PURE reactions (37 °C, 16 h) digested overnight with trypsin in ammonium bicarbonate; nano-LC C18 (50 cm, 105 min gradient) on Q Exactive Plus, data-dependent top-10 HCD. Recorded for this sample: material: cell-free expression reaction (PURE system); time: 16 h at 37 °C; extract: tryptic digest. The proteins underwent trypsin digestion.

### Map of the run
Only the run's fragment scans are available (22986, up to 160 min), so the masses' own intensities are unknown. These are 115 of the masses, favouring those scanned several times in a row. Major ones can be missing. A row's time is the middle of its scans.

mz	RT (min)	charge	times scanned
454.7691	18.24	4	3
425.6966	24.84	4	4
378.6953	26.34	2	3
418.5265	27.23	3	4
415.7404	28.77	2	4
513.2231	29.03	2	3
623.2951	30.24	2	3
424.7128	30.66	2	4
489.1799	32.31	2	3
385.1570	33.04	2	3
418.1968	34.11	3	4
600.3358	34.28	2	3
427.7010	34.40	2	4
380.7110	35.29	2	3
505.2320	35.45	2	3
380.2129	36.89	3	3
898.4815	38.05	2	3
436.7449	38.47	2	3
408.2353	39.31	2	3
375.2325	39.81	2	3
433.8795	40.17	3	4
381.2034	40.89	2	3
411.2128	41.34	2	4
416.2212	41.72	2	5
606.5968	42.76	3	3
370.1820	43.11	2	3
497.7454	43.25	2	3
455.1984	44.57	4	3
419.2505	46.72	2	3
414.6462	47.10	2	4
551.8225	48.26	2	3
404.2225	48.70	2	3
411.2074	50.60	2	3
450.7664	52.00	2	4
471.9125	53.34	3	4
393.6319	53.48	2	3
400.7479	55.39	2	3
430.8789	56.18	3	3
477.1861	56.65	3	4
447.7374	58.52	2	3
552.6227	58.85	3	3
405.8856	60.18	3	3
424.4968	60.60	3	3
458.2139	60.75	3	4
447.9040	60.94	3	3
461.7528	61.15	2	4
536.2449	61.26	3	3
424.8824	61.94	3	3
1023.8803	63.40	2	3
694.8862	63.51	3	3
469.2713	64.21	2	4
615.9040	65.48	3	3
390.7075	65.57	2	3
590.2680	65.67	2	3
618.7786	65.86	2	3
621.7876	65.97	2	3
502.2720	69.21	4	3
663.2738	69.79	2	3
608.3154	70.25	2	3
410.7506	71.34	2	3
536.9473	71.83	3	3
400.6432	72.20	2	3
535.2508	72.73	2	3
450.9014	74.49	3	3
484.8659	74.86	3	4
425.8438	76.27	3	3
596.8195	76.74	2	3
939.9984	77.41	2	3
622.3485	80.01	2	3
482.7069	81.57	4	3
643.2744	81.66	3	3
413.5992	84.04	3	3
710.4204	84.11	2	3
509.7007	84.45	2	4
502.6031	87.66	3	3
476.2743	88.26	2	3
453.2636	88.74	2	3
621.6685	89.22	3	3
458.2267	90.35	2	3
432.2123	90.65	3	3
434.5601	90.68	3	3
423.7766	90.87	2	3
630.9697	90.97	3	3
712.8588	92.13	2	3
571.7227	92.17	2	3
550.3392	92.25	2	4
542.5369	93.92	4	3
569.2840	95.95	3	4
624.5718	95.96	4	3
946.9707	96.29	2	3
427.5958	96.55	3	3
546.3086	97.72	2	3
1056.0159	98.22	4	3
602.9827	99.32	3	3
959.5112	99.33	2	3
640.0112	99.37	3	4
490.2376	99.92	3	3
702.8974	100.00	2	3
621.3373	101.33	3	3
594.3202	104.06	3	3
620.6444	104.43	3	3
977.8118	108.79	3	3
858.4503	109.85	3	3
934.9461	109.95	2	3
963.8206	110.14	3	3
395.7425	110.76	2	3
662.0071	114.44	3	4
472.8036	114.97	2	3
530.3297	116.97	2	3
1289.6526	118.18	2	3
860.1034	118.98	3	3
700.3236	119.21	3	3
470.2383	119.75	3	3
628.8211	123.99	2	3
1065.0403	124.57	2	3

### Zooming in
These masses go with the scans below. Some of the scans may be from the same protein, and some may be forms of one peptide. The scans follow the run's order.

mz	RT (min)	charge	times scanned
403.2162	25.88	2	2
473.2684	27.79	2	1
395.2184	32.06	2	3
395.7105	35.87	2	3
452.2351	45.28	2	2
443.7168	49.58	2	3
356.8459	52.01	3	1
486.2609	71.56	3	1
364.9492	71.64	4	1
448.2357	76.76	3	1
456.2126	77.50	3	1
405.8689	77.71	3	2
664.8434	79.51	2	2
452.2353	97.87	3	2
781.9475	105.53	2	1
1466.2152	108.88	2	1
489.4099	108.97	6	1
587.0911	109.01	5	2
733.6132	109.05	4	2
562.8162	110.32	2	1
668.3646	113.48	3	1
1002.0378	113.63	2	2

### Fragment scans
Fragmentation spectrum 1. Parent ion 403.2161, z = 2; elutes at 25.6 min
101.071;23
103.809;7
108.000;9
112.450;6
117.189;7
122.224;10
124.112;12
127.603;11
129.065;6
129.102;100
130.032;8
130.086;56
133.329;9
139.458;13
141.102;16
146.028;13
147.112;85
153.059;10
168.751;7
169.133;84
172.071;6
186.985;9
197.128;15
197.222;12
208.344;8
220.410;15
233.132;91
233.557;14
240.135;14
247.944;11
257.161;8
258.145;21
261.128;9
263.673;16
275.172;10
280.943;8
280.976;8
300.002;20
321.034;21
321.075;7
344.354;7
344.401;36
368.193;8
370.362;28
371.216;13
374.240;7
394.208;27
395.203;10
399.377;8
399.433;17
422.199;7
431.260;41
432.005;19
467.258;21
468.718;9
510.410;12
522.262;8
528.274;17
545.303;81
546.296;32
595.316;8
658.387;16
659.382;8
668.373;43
Marked peaks:
y1+ +K	147.11
y2+ +Q	275.17
y3+ +V	374.24
y4+ +G	431.26
y5+ +N	545.30
y6+ +L	658.39
b2+ +M(+15.99)L	261.13
y1-H2O+	129.10
y1-NH3+	130.09
y2-H2O+	257.16
y2-NH3+	258.15
y5-NH3+	528.27
b2-CH4SO+	197.13
b4-CH4SO+	368.19
b5-CH4SO+	467.26
b6-CH4SO+	595.32
a2+	233.13
parent-CH4SO++	371.22
parent-H2O++	394.21
imm(Q)	101.07
Call: M(+15.99)LNGVQK
Match confidence: very high
From: Glycerol-3-phosphate acyltransferase (plsB, P0A7A7, Escherichia coli)

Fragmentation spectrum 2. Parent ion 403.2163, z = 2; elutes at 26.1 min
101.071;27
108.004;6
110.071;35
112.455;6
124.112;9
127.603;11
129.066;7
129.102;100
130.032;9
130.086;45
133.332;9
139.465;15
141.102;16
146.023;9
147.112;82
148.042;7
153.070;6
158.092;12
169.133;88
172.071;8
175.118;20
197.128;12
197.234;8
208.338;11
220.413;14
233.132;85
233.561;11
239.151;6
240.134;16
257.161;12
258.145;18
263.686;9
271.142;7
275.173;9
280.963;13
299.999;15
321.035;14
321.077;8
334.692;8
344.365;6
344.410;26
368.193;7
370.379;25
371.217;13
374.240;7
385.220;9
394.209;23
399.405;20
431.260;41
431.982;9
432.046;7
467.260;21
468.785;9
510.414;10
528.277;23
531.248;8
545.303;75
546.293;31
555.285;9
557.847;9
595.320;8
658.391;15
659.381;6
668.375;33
The same precursor as scan 1. Shared peaks include that scan's y1+, y2+, y3+, y4+, y5+ and y6+.
Marked peaks:
y1+ +K	147.11
y2+ +Q	275.17
y3+ +V	374.24
y4+ +G	431.26
y5+ +N	545.30
y6+ +L	658.39
y1-H2O+	129.10
y1-NH3+	130.09
y2-H2O+	257.16
y2-NH3+	258.15
y5-NH3+	528.28
b2-CH4SO+	197.13
b4-CH4SO+	368.19
b5-CH4SO+	467.26
b6-CH4SO+	595.32
a2+	233.13
parent-CH4SO++	371.22
parent-H2O++	394.21
int. NGV	271.14
imm(Q)	101.07
Call: M(+15.99)LNGVQK
Match confidence: very high
From: Glycerol-3-phosphate acyltransferase (plsB, P0A7A7, Escherichia coli)

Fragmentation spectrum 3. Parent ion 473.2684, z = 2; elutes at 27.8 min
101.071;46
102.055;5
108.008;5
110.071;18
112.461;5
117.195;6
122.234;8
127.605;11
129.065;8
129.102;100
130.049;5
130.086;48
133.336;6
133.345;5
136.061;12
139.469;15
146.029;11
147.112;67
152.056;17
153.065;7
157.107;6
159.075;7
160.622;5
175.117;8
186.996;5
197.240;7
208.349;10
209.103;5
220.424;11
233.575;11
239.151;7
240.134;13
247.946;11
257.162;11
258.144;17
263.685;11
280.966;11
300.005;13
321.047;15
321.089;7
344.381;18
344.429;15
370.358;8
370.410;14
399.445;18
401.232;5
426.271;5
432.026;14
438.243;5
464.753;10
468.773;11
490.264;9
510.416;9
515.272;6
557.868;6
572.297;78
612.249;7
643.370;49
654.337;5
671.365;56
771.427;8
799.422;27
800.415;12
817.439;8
Marked peaks:
y1+ +K	147.11
b3+ +RML	401.23
b4+ +N	515.27
b4++	258.14
b5+ +G	572.30
b6+ +V	671.37
b7+ +Q	799.42
y1-H2O+	129.10
y1-NH3+	130.09
y2-H2O+	257.16
b6-NH3+	654.34
a6+	643.37
a7+	771.43
parent-NH3++	464.75
imm(Q)	101.07
Call: RMLNGVQK
Match confidence: high
From: Glycerol-3-phosphate acyltransferase (plsB, P0A7A7, Escherichia coli)

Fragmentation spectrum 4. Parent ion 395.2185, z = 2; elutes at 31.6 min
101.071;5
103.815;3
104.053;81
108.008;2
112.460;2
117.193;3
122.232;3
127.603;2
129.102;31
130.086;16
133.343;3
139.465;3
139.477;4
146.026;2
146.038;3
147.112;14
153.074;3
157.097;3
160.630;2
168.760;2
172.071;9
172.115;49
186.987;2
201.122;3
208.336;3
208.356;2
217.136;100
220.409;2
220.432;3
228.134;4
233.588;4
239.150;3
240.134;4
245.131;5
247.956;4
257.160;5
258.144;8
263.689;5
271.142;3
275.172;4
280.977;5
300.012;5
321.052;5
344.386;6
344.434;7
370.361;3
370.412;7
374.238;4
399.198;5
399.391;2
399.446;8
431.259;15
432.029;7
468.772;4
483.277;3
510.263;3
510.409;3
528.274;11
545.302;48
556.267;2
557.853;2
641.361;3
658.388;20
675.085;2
Against scan 1, this peptide measures about 16.00 Da lighter. Recurring here: that scan's y1+, y2+, y3+, y4+, y5+ and y6+. Moved by the same mass: scan 1's b2+ to 245.13.
Marked peaks:
y1+ +K	147.11
y2+ +Q	275.17
y3+ +V	374.24
y4+ +G	431.26
y5+ +N	545.30
y6+ +L	658.39
b2+ +ML	245.13
y1-H2O+	129.10
y1-NH3+	130.09
y2-H2O+	257.16
y2-NH3+	258.14
y5-NH3+	528.27
y6-NH3+	641.36
a2+	217.14
int. GV	157.10
int. NG	172.07
int. LN	228.13
int. NGVQ	399.20
imm(Q)	101.07
imm(M)	104.05
Call: MLNGVQK
Match confidence: very high
From: Glycerol-3-phosphate acyltransferase (plsB, P0A7A7, Escherichia coli)

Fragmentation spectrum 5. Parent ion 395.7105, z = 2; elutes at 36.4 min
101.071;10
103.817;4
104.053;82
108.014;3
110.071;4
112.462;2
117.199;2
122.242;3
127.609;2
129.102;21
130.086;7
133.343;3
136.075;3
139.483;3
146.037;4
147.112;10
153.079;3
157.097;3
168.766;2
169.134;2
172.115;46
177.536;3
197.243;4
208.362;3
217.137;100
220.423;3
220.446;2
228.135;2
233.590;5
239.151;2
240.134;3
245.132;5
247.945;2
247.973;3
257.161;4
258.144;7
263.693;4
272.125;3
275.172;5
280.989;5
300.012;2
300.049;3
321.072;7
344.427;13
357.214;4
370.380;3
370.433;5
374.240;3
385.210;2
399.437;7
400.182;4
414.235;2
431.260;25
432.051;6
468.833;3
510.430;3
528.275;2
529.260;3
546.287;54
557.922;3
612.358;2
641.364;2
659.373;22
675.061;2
Relative to scan 4, the neutral mass is about 0.98 Da heavier. Shared peaks include scan 4's b2+, y1+, y2+, y3+ and y4+. Shifted by that mass: scan 4's y5+ to 546.29, y6+ to 659.37.
Marked peaks:
y1+ +K	147.11
y2+ +Q	275.17
y3+ +V	374.24
y4+ +G	431.26
y5+ +N(+0.98)	546.29
y6+ +L	659.37
b2+ +ML	245.13
y1-H2O+	129.10
y1-NH3+	130.09
y2-H2O+	257.16
y2-NH3+	258.14
y3-NH3+	357.21
y4-NH3+	414.24
y5-NH3+	529.26
a2+	217.14
int. GV	157.10
int. VQ	228.14
int. N(+0.98)GV	272.13
int. LN(+0.98)GV	385.21
int. N(+0.98)GVQ	400.18
imm(Q)	101.07
imm(M)	104.05
Call: MLN(+0.98)GVQK
Match confidence: very high
From: Glycerol-3-phosphate acyltransferase (plsB, P0A7A7, Escherichia coli)

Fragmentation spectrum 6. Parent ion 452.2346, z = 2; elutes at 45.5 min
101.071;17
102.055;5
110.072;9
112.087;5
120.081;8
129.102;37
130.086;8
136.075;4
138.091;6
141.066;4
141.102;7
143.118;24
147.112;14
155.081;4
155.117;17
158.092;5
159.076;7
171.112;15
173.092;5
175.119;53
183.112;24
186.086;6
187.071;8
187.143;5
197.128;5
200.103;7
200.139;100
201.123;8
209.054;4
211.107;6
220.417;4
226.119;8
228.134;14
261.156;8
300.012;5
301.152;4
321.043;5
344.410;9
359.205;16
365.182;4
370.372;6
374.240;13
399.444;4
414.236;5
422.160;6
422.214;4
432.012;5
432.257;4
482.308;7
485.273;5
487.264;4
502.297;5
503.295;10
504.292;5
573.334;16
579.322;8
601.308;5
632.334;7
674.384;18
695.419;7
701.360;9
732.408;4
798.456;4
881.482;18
Marked peaks: -
Call: none found

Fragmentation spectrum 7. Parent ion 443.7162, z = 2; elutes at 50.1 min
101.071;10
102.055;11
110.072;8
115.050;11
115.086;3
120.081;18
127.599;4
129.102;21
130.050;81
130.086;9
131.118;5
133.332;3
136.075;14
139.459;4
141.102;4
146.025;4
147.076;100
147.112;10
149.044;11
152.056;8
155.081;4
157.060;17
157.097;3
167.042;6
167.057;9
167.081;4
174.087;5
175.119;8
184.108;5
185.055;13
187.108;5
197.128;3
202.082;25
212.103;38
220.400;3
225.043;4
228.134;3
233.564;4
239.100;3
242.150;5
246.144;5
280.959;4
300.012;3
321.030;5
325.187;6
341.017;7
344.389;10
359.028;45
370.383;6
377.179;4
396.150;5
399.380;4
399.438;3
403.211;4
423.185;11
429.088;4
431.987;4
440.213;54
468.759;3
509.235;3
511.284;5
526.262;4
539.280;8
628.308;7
Marked peaks:
y1+ +Q	147.08
y2+ +V	246.14
b2+ +SN	202.08
b5+ +PNL	526.26
y1-NH3+	130.05
y2-H2O+	228.13
b2-NH3+	185.06
b4-NH3+	396.15
b5-NH3+	509.24
a2+	174.09
int. PNL	325.19
int. PNLD	440.21
int. PNLDV	539.28
imm(Q)	101.07
Call: SNPNLDVQ
Match confidence: high
From: Glycerol-3-phosphate acyltransferase (plsB, P0A7A7, Escherichia coli)

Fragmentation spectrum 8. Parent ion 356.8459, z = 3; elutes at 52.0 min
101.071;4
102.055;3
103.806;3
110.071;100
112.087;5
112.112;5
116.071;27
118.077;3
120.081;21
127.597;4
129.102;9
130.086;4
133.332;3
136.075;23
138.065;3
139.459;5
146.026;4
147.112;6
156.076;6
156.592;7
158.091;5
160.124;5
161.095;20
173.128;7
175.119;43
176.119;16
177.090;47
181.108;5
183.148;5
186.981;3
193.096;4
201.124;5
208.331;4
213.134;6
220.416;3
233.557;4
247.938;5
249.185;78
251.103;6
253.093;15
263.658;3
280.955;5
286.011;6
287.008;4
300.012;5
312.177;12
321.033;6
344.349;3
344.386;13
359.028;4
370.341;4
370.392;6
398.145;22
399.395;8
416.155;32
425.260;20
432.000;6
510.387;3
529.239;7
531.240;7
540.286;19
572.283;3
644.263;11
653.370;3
Marked peaks:
y1+ +R	175.12
y2+ +H	312.18
y2++	156.59
y3+ +L	425.26
y3++	213.13
y4+ +D	540.29
y5+ +L	653.37
b2+ +HD	253.09
b3+ +Y	416.16
b4+ +L	529.24
b5+ +D	644.26
y1-NH3+	158.09
b3-H2O+	398.15
imm(H)	110.07
imm(R-NH3)	112.09
imm(Y)	136.08
Call: HDYLDLHR
Match confidence: very high
From: Glycerol-3-phosphate acyltransferase (plsB, P0A7A7, Escherichia coli)

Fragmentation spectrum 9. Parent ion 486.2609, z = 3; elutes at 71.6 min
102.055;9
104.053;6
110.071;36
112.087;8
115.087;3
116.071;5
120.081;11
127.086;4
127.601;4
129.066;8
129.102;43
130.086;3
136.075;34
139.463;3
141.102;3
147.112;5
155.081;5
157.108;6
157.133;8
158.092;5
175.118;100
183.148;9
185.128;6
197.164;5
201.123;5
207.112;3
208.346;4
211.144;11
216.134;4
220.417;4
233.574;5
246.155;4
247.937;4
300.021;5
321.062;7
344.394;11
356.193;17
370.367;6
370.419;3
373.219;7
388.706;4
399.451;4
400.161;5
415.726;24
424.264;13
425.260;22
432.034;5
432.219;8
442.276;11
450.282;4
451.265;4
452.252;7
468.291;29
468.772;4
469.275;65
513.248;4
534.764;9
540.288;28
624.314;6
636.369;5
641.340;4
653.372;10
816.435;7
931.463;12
Against scan 8, this peptide measures about 388.25 Da heavier. The peaks in common include that scan's y1+, y3+, y4+ and y5+. Shifted by that mass: scan 8's b2+ to 641.34 (b5+ here).
Marked peaks:
y1+ +R	175.12
y3+ +LH	425.26
y4+ +D	540.29
y5+ +L	653.37
y6+ +Y	816.44
y7+ +D	931.46
y8++ +H	534.76
b5+	641.34
y1-H2O+	157.11
y1-NH3+	158.09
b5-NH3+	624.31
int. FHD	400.16
int. LFHD	513.25
imm(H)	110.07
imm(R-NH3)	112.09
imm(F)	120.08
imm(Y)	136.08
Call: KLFHDYLDLHR
Match confidence: very high
From: Glycerol-3-phosphate acyltransferase (plsB, P0A7A7, Escherichia coli)

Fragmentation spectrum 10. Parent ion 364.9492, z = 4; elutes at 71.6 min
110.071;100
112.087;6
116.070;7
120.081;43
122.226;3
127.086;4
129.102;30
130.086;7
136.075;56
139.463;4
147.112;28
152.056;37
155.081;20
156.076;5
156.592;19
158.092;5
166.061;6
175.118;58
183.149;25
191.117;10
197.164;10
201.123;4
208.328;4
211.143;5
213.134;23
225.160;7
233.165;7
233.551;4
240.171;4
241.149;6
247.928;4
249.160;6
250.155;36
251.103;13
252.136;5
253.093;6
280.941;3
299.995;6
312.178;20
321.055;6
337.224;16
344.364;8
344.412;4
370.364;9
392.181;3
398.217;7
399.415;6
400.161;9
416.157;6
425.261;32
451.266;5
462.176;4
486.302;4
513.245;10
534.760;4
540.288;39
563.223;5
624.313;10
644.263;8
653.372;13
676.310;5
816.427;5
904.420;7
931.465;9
The same neutral mass as scan 9, in a different charge state and at about the same time. Recurring here: that scan's y1+, y3+, y4+, y5+, y6+, y7+ and y8++.
Marked peaks:
y1+ +R	175.12
y2+ +H	312.18
y2++	156.59
y3+ +L	425.26
y3++	213.13
y4+ +D	540.29
y5+ +L	653.37
y6+ +Y	816.43
y7+ +D	931.47
y8++ +H	534.76
y1-NH3+	158.09
b2-NH3+	225.16
b5-NH3+	624.31
int. HD	253.09
int. DYL	392.18
int. LFH	398.22
int. FHD	400.16
int. HDY	416.16
int. LFHD	513.25
int. FHDY	563.22
imm(H)	110.07
imm(R-NH3)	112.09
imm(F)	120.08
imm(Y)	136.08
Call: KLFHDYLDLHR
Match confidence: very high
From: Glycerol-3-phosphate acyltransferase (plsB, P0A7A7, Escherichia coli)

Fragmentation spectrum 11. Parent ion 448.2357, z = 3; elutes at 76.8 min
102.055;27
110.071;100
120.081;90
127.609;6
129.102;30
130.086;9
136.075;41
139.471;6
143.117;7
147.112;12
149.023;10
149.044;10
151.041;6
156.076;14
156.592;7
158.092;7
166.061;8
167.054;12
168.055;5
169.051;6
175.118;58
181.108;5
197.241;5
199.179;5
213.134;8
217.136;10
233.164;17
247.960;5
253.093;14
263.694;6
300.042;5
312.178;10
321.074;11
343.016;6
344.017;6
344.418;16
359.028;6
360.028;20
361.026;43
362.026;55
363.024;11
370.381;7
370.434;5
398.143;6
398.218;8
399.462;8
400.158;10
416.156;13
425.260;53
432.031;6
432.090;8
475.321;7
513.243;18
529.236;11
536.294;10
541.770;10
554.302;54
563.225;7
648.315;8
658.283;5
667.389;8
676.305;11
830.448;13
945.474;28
Marked peaks: -
Call: not identified

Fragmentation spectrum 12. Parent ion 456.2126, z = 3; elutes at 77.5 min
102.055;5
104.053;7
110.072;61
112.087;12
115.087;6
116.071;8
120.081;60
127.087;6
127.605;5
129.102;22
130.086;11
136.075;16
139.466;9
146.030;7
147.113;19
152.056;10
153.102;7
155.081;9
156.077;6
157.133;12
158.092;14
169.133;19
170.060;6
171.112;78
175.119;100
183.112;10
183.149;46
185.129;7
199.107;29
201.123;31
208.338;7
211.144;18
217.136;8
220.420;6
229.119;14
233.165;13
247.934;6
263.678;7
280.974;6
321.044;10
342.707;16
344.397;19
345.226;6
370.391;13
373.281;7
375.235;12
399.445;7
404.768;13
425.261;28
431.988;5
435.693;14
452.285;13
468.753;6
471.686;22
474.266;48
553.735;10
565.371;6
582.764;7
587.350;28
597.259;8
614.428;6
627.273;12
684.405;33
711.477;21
Marked peaks:
y1+ +R	175.12
y3+ +LH	425.26
y8++	553.74
y9++ +F	627.27
b7++	471.69
y1-NH3+	158.09
a2+	233.17
imm(H)	110.07
imm(R-NH3)	112.09
imm(F)	120.08
imm(Y)	136.08
Call: LFHDYLDLHR and a calcium ion in place of two protons (+37.947 Da), position not fixed by the fragments
Match confidence: very low
From: Glycerol-3-phosphate acyltransferase (plsB, P0A7A7, Escherichia coli), if the peptide is right

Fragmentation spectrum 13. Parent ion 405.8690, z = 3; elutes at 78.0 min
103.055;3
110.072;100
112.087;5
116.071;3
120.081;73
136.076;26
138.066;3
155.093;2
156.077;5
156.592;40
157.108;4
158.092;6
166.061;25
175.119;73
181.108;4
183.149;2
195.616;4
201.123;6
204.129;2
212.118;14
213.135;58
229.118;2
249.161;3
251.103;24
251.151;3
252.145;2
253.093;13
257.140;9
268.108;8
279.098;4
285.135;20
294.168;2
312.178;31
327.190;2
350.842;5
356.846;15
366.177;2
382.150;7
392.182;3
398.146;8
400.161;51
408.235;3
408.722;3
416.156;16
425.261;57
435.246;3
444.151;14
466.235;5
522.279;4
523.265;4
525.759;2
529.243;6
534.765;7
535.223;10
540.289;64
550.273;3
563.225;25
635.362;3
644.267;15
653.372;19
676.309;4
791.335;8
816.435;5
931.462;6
Relative to scan 8, the neutral mass is about 147.07 Da heavier. Shared peaks include scan 8's y1+, y2+, y2++, y3+, y3++, y4+ and y5+. Moved by the same mass: scan 8's b2+ to 400.16 (b3+ here), b3+ to 563.23 (b4+ here), b4+ to 676.31 (b5+ here), b5+ to 791.34 (b6+ here).
Marked peaks:
y1+ +R	175.12
y2+ +H	312.18
y2++	156.59
y3+ +L	425.26
y3++	213.14
y4+ +D	540.29
y5+ +L	653.37
y5++	327.19
y6+ +Y	816.44
y6++	408.72
y7+ +D	931.46
y7++	466.24
y8++ +H	534.77
y8+++	356.85
b2+ +FH	285.14
b3+ +D	400.16
b4+ +Y	563.23
b5+ +L	676.31
b6+ +D	791.34
y1-H2O+	157.11
y1-NH3+	158.09
y2-H2O+	294.17
y3-NH3+	408.24
y4-H2O+	522.28
y4-NH3+	523.27
y5-H2O+	635.36
y8-H2O++	525.76
b3-H2O+	382.15
a2+	257.14
int. LD-CO	201.12
int. LD	229.12
int. DY-CO	251.10
int. LH	251.15
int. HD	253.09
int. DY	279.10
int. DLH	366.18
int. DYL	392.18
int. HDY	416.16
int. HDYL	529.24
imm(H)	110.07
imm(R-NH3)	112.09
imm(F)	120.08
imm(Y)	136.08
Call: FHDYLDLHR
Match confidence: very high
From: Glycerol-3-phosphate acyltransferase (plsB, P0A7A7, Escherichia coli)

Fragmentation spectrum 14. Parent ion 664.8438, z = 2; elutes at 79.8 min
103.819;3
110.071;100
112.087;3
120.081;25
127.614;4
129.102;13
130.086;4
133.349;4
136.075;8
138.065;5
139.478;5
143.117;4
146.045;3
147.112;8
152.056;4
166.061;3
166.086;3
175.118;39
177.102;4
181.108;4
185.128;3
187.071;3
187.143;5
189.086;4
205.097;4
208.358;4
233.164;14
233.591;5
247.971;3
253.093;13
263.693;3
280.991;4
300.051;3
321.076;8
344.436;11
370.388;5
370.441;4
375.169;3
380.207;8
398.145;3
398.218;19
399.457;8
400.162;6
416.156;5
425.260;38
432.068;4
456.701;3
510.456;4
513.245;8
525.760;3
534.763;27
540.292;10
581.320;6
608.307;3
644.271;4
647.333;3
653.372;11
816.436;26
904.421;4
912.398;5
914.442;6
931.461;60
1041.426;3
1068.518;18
Compared with scan 13, the neutral mass is about 113.09 Da heavier. The peaks in common include that scan's y1+, y3+, y4+, y5+, y6+, y7+ and y8++. Shifted by that mass: that scan's b2+ to 398.22 (b3+ here), b3+ to 513.25 (b4+ here), b6+ to 904.42 (b7+ here).
Marked peaks:
y1+ +R	175.12
y3+ +LH	425.26
y4+ +D	540.29
y5+ +L	653.37
y6+ +Y	816.44
y7+ +D	931.46
y8+ +H	1068.52
y8++	534.76
b3+ +LFH	398.22
b4+ +D	513.25
b7+ +YLD	904.42
y7-NH3+	914.44
y8-H2O++	525.76
b3-H2O+	380.21
a2+	233.16
int. HD	253.09
int. FHD	400.16
int. HDY	416.16
imm(H)	110.07
imm(R-NH3)	112.09
imm(F)	120.08
imm(Y)	136.08
Call: LFHDYLDLHR
Match confidence: very high
From: Glycerol-3-phosphate acyltransferase (plsB, P0A7A7, Escherichia coli)

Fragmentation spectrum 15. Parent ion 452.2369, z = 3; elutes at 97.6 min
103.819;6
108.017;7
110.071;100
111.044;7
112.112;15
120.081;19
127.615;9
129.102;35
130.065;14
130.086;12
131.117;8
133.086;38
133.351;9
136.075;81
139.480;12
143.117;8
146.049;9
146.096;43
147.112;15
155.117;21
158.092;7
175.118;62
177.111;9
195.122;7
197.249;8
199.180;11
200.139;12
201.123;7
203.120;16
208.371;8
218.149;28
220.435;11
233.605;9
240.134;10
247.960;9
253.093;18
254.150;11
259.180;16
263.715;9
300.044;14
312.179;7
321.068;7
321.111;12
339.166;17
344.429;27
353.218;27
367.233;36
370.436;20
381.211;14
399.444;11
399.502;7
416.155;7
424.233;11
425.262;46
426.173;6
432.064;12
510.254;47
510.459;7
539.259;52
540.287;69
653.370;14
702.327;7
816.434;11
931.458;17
Relative to scan 14, this peptide measures about 26.02 Da heavier. The peaks in common include scan 14's y1+, y3+, y4+, y5+, y6+ and y7+. Shifted by that mass: that scan's b3+ to 424.23, b4+ to 539.26.
Marked peaks:
y1+ +R	175.12
y2+ +H	312.18
y3+ +L	425.26
y4+ +D	540.29
y5+ +L	653.37
y6+ +Y	816.43
y7+ +D	931.46
b3+ +(+26.02)-LFH	424.23
b4+ +D	539.26
b5+ +Y	702.33
y1-NH3+	158.09
a1+	112.11
a2+	259.18
int. HD	253.09
int. HDY	416.16
imm(H)	110.07
imm(F)	120.08
imm(Y)	136.08
Call: (+26.02)-LFHDYLDLHR
Match confidence: high
From: Glycerol-3-phosphate acyltransferase (plsB, P0A7A7, Escherichia coli)

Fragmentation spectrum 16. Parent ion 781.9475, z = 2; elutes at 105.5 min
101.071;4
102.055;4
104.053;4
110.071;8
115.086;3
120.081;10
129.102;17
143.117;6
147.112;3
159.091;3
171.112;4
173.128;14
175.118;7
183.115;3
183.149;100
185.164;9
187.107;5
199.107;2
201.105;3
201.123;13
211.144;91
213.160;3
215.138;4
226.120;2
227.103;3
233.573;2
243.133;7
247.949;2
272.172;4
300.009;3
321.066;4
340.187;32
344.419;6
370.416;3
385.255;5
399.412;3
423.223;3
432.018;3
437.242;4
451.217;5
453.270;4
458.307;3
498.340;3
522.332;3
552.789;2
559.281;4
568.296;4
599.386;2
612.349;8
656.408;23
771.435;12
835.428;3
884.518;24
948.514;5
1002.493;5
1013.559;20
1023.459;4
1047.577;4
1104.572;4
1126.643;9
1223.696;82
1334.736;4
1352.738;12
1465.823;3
Marked peaks:
y1+ +R	175.12
y2+ +P	272.17
y3+ +L	385.26
y4+ +L	498.34
y5+ +T	599.39
y6+ +G	656.41
y7+ +D	771.44
y8+ +I	884.52
y9+ +E	1013.56
y10+ +L	1126.64
y11+ +P	1223.70
y11++	612.35
y12+ +E	1352.74
y13+ +L	1465.82
b2+ +PL	211.14
b3+ +E	340.19
b4+ +P	437.24
y12-H2O+	1334.74
a2+	183.15
int. EP-CO	199.11
int. TL	215.14
int. EP	227.10
int. LE	243.13
int. LEPL	453.27
int. PLEID	568.30
imm(E)	102.06
Call: PLEPLEIDGTLLPR
Match confidence: very high
From: Glycerol-3-phosphate acyltransferase (plsB, P0A7A7, Escherichia coli)

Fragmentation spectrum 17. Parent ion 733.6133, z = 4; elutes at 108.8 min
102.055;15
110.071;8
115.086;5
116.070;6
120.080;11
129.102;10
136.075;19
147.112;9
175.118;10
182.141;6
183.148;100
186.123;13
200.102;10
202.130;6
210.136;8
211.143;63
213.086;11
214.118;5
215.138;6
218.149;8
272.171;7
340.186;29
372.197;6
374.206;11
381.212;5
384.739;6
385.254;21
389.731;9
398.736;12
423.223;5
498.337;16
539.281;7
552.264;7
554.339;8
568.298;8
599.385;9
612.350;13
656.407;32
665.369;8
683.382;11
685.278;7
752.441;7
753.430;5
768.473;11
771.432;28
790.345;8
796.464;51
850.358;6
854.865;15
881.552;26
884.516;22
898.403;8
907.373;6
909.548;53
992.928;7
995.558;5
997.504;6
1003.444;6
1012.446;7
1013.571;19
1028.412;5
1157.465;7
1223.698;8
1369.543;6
Relative to scan 16, the neutral mass is about 1368.54 Da heavier. Shared peaks include scan 16's y3+, y4+, y5+, y6+, y7+, y8+, y11+ and y11++.
Marked peaks:
y1+ +R	175.12
y2+ +P	272.17
y3+ +L	385.25
y4+ +L	498.34
y5+ +T	599.39
y6+ +G	656.41
y7+ +D	771.43
y8+ +I	884.52
y11+ +PLE	1223.70
y11++	612.35
b2+ +AQ	200.10
b8+	1157.47
b10+ +PD	1369.54
b10++	685.28
b12++ +PL	790.35
b13++ +E	854.87
int. PLE	340.19
int. LPDP	423.22
int. PDPLE	552.26
int. PLEID	568.30
imm(E)	102.06
imm(H)	110.07
Call: AQC(+305.07)LAHDLPDPLEPLEIDGTLLPR
Match confidence: moderate
From: Glycerol-3-phosphate acyltransferase (plsB, P0A7A7, Escherichia coli), if the peptide is right

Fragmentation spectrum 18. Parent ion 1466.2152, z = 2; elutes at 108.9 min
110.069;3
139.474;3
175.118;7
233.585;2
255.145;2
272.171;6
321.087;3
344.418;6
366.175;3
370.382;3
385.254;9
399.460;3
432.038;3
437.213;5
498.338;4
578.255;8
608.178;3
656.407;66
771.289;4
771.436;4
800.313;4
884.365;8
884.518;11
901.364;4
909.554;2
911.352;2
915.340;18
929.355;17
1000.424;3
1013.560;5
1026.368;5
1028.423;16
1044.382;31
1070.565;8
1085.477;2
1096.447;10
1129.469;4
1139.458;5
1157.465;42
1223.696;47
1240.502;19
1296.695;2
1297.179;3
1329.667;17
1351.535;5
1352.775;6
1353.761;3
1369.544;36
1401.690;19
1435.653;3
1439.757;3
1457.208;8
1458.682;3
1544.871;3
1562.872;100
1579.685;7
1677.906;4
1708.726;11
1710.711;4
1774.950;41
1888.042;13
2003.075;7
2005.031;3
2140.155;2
Compared with scan 16, this peptide measures about 1368.54 Da heavier. The peaks in common include scan 16's y2+, y3+, y4+, y6+, y7+, y8+, y9+ and y11+. Moved by the same mass: that scan's b2+ to 1579.69 (b12+ here), b3+ to 1708.73 (b13+ here).
Marked peaks:
y1+ +R	175.12
y2+ +P	272.17
y3+ +L	385.25
y4+ +L	498.34
y6+ +GT	656.41
y7+ +D	771.44
y8+ +I	884.52
y9+ +E	1013.56
y11+ +PL	1223.70
y14+ +PLE	1562.87
y15+ +D	1677.91
y16+ +P	1774.95
y17+ +L	1888.04
y18+ +D	2003.08
y19++ +H	1070.57
b3+ +AQC(+305.07)	608.18
b6+ +LAH	929.36
b7+ +D	1044.38
b8+ +L	1157.47
b10+ +PD	1369.54
b12+ +PL	1579.69
b13+ +E	1708.73
y2-NH3+	255.15
y14-H2O+	1544.87
b6-H2O+	911.35
b7-H2O+	1026.37
b8-H2O+	1139.46
b10-H2O+	1351.54
a6+	901.36
a8+	1129.47
parent-H2O++	1457.21
int. HDL	366.18
int. LAHD	437.21
imm(H)	110.07
Call: AQC(+305.07)LAHDLPDPLEPLEIDGTLLPR
Match confidence: moderate
From: Glycerol-3-phosphate acyltransferase (plsB, P0A7A7, Escherichia coli), if the peptide is right

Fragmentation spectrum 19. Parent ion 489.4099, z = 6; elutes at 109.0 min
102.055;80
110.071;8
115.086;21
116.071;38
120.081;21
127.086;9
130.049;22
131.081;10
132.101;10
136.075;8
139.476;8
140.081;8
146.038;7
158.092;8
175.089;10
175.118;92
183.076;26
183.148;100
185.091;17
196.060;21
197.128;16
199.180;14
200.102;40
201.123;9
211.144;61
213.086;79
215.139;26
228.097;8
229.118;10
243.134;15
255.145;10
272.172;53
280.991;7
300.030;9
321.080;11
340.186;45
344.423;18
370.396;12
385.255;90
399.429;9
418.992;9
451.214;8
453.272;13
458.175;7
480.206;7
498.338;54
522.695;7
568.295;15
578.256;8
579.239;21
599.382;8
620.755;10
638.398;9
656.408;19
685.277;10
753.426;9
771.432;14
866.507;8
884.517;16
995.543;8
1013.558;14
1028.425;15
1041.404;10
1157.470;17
Against scan 16, this peptide measures about 1368.54 Da heavier. The peaks in common include that scan's y2+, y3+, y4+, y5+, y6+, y7+, y8+ and y9+.
Marked peaks:
y1+ +R	175.12
y2+ +P	272.17
y3+ +L	385.26
y4+ +L	498.34
y5+ +T	599.38
y6+ +G	656.41
y7+ +D	771.43
y8+ +I	884.52
y9+ +E	1013.56
b2+ +AQ	200.10
b7++	522.70
b8+ +L	1157.47
b8++	579.24
b10++ +PD	685.28
y1-NH3+	158.09
y2-NH3+	255.15
y6-H2O+	638.40
y7-H2O+	753.43
y8-H2O+	866.51
y9-H2O+	995.54
b2-NH3+	183.08
int. PLE	340.19
int. LEPL	453.27
int. PLEID	568.30
imm(E)	102.06
imm(H)	110.07
Call: AQC(+305.07)LAHDLPDPLEPLEIDGTLLPR
Match confidence: high
From: Glycerol-3-phosphate acyltransferase (plsB, P0A7A7, Escherichia coli)

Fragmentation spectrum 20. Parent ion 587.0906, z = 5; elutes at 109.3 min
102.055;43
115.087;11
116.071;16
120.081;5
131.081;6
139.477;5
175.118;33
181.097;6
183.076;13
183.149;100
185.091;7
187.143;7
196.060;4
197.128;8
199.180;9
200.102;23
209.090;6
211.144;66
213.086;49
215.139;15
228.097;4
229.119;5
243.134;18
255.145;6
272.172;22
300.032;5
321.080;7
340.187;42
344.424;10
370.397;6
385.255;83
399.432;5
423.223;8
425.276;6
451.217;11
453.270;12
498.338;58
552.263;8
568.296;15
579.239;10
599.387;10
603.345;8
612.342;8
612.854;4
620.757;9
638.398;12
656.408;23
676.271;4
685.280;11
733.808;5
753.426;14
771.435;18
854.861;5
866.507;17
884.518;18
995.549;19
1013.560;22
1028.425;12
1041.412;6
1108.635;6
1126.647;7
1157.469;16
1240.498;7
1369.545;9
The same neutral mass as scan 19, in a different charge state and at about the same time. Recurring here: scan 19's y2+, y3+, y4+, y5+, y6+, y7+, y8+ and y9+.
Marked peaks:
y1+ +R	175.12
y2+ +P	272.17
y3+ +L	385.26
y4+ +L	498.34
y5+ +T	599.39
y6+ +G	656.41
y7+ +D	771.44
y8+ +I	884.52
y9+ +E	1013.56
y10+ +L	1126.65
b2+ +AQ	200.10
b8+	1157.47
b8++	579.24
b10+ +PD	1369.55
b10++	685.28
b11++ +P	733.81
b13++ +LE	854.86
y2-NH3+	255.15
y6-H2O+	638.40
y7-H2O+	753.43
y8-H2O+	866.51
y9-H2O+	995.55
y10-H2O+	1108.64
y11-H2O++	603.35
b2-NH3+	183.08
b10-H2O++	676.27
int. LP-CO	183.15
int. PD-CO	185.09
int. TL-CO	187.14
int. TL-H2O	197.13
int. LP	211.14
int. PD	213.09
int. TL	215.14
int. DL	229.12
int. LE	243.13
int. PLE	340.19
int. LPDP	423.22
int. TLLP	425.28
int. LEPL	453.27
int. PDPLE	552.26
int. PLEID	568.30
imm(E)	102.06
Call: AQC(+305.07)LAHDLPDPLEPLEIDGTLLPR
Match confidence: moderate
From: Glycerol-3-phosphate acyltransferase (plsB, P0A7A7, Escherichia coli), if the peptide is right

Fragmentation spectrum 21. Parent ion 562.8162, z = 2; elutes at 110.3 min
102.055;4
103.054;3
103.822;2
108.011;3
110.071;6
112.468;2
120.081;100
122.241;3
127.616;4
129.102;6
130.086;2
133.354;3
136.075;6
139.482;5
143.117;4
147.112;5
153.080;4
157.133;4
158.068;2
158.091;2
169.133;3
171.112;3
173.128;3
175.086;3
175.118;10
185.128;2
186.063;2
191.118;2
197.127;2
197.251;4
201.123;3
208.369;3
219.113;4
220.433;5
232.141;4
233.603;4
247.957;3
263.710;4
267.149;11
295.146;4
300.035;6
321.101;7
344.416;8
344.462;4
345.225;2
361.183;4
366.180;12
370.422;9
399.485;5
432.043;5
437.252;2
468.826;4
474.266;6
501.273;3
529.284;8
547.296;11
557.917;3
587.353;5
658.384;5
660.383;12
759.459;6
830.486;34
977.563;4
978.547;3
Marked peaks:
y1+ +R	175.12
y2+ +G	232.14
y3+ +L	345.23
y4+ +W(+15.99)	547.30
y5+ +L	660.38
y6+ +V	759.46
y7+ +A	830.49
y8+ +F	977.56
b2+ +FF	295.15
b3+ +A	366.18
y1-NH3+	158.09
a2+	267.15
int. AV-CO	143.12
int. AV	171.11
int. FA-CO	191.12
int. FA	219.11
imm(F)	120.08
Call: FFAVLW(+15.99)LGR
Match confidence: high
From: Glycerol-3-phosphate acyltransferase (plsB, P0A7A7, Escherichia coli)

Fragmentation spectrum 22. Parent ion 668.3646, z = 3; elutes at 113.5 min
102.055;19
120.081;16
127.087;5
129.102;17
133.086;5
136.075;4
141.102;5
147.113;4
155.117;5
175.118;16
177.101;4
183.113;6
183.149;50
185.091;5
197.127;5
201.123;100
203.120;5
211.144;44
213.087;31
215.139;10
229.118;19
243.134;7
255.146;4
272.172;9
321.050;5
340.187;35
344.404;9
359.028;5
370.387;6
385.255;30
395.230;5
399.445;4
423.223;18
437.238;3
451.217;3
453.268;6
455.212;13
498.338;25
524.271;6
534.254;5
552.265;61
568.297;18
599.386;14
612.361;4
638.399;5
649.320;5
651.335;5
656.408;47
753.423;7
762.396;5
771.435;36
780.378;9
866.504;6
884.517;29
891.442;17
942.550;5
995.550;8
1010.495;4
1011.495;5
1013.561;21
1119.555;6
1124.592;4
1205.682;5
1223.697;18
Compared with scan 16, the neutral mass is about 440.19 Da heavier. Shared peaks include scan 16's y3+, y4+, y5+, y6+, y7+, y8+, y9+ and y11+. Moved by the same mass: that scan's b2+ to 651.34 (b6+ here), b3+ to 780.38 (b7+ here).
Marked peaks:
y1+ +R	175.12
y2+ +P	272.17
y3+ +L	385.26
y4+ +L	498.34
y5+ +T	599.39
y6+ +G	656.41
y7+ +D	771.44
y8+ +I	884.52
y9+ +E	1013.56
y11+ +PL	1223.70
b2+ +DL	229.12
b6+	651.34
b7+ +E	780.38
b10+ +PLE	1119.56
y2-NH3+	255.15
y6-H2O+	638.40
y7-H2O+	753.42
y8-H2O+	866.50
y9-H2O+	995.55
y11-H2O+	1205.68
a2+	201.12
int. LP-CO	183.15
int. PD-CO	185.09
int. TL-H2O	197.13
int. LP	211.14
int. PD	213.09
int. TL	215.14
int. LE	243.13
int. PLE	340.19
int. LPDP	423.22
int. PLEP	437.24
int. LEPL	453.27
int. DPLE	455.21
int. PDPLE	552.27
int. PLEID	568.30
int. PDPLEP	649.32
imm(E)	102.06
Call: DLPDPLEPLEIDGTLLPR
Match confidence: very high
From: Glycerol-3-phosphate acyltransferase (plsB, P0A7A7, Escherichia coli)

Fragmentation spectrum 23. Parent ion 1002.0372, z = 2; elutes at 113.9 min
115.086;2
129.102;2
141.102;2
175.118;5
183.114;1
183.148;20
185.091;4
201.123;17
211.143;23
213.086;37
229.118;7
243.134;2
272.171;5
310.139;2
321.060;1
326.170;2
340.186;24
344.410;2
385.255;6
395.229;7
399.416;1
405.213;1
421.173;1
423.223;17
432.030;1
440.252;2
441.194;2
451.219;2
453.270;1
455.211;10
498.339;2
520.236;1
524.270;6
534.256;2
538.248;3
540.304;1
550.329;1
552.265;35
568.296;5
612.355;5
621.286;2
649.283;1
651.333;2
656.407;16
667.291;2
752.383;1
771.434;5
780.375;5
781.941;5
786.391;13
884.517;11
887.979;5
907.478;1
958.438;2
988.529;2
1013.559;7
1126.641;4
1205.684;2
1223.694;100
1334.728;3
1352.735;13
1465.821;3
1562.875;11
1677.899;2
Same neutral mass as scan 22, at another charge and at about the same time. Shared peaks include scan 22's y2+, y3+, y4+, y6+, y7+, y8+, y9+ and y11+.
Marked peaks:
y1+ +R	175.12
y2+ +P	272.17
y3+ +L	385.26
y4+ +L	498.34
y6+ +GT	656.41
y7+ +D	771.43
y8+ +I	884.52
y9+ +E	1013.56
y10+ +L	1126.64
y11+ +P	1223.69
y11++	612.36
y12+ +E	1352.74
y13+ +L	1465.82
y14+ +P	1562.88
y14++	781.94
y15+ +D	1677.90
y16++ +P	887.98
b2+ +DL	229.12
b3+ +P	326.17
b4+ +D	441.19
b5+ +P	538.25
b6+ +L	651.33
b7+ +E	780.38
y11-H2O+	1205.68
y12-H2O+	1334.73
b5-H2O+	520.24
a2+	201.12
a7+	752.38
int. LP-CO	183.15
int. PD-CO	185.09
int. LP	211.14
int. PD	213.09
int. LE	243.13
int. PDP	310.14
int. PLE	340.19
int. LPDP	423.22
int. LEPL	453.27
int. DPLE	455.21
int. PDPLE	552.27
int. PLEID	568.30
Call: DLPDPLEPLEIDGTLLPR
Match confidence: very high
From: Glycerol-3-phosphate acyltransferase (plsB, P0A7A7, Escherichia coli)

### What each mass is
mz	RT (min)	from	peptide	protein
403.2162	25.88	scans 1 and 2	M(+15.99)LNGVQK	plsB
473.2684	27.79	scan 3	RMLNGVQK	plsB
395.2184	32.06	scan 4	MLNGVQK	plsB
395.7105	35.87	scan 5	MLN(+0.98)GVQK	plsB
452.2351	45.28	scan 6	not assigned	-
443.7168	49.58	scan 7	SNPNLDVQ	plsB
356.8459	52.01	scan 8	HDYLDLHR	plsB
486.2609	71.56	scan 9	KLFHDYLDLHR	plsB
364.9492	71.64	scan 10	KLFHDYLDLHR	plsB
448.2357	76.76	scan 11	not assigned	-
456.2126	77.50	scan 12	LFHDYLDLHR plus a calcium ion in place of two protons (+37.947 Da), site not determined (only a guess)	plsB, if the peptide is right
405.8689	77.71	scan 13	FHDYLDLHR	plsB
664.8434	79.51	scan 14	LFHDYLDLHR	plsB
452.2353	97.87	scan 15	(+26.02)-LFHDYLDLHR	plsB
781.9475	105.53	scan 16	PLEPLEIDGTLLPR	plsB
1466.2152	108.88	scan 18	AQC(+305.07)LAHDLPDPLEPLEIDGTLLPR (uncertain)	plsB, if the peptide is right
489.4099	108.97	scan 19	AQC(+305.07)LAHDLPDPLEPLEIDGTLLPR	plsB
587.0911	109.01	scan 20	AQC(+305.07)LAHDLPDPLEPLEIDGTLLPR (uncertain)	plsB, if the peptide is right
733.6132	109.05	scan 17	AQC(+305.07)LAHDLPDPLEPLEIDGTLLPR (uncertain)	plsB, if the peptide is right
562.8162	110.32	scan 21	FFAVLW(+15.99)LGR	plsB
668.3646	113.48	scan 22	DLPDPLEPLEIDGTLLPR	plsB
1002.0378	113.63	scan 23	DLPDPLEPLEIDGTLLPR	plsB

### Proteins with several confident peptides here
- Scans 1, 2, 3, 4, 5, 7, 8, 9, 10, 13, 14, 15, 16, 19, 21, 22 and 23: 11 peptides of Glycerol-3-phosphate acyltransferase (plsB, P0A7A7, Escherichia coli). These scans cover residues 58-81, 103-121 and 145-161 of its 807 residues. Scans 12, 17, 18 and 20 may belong here too.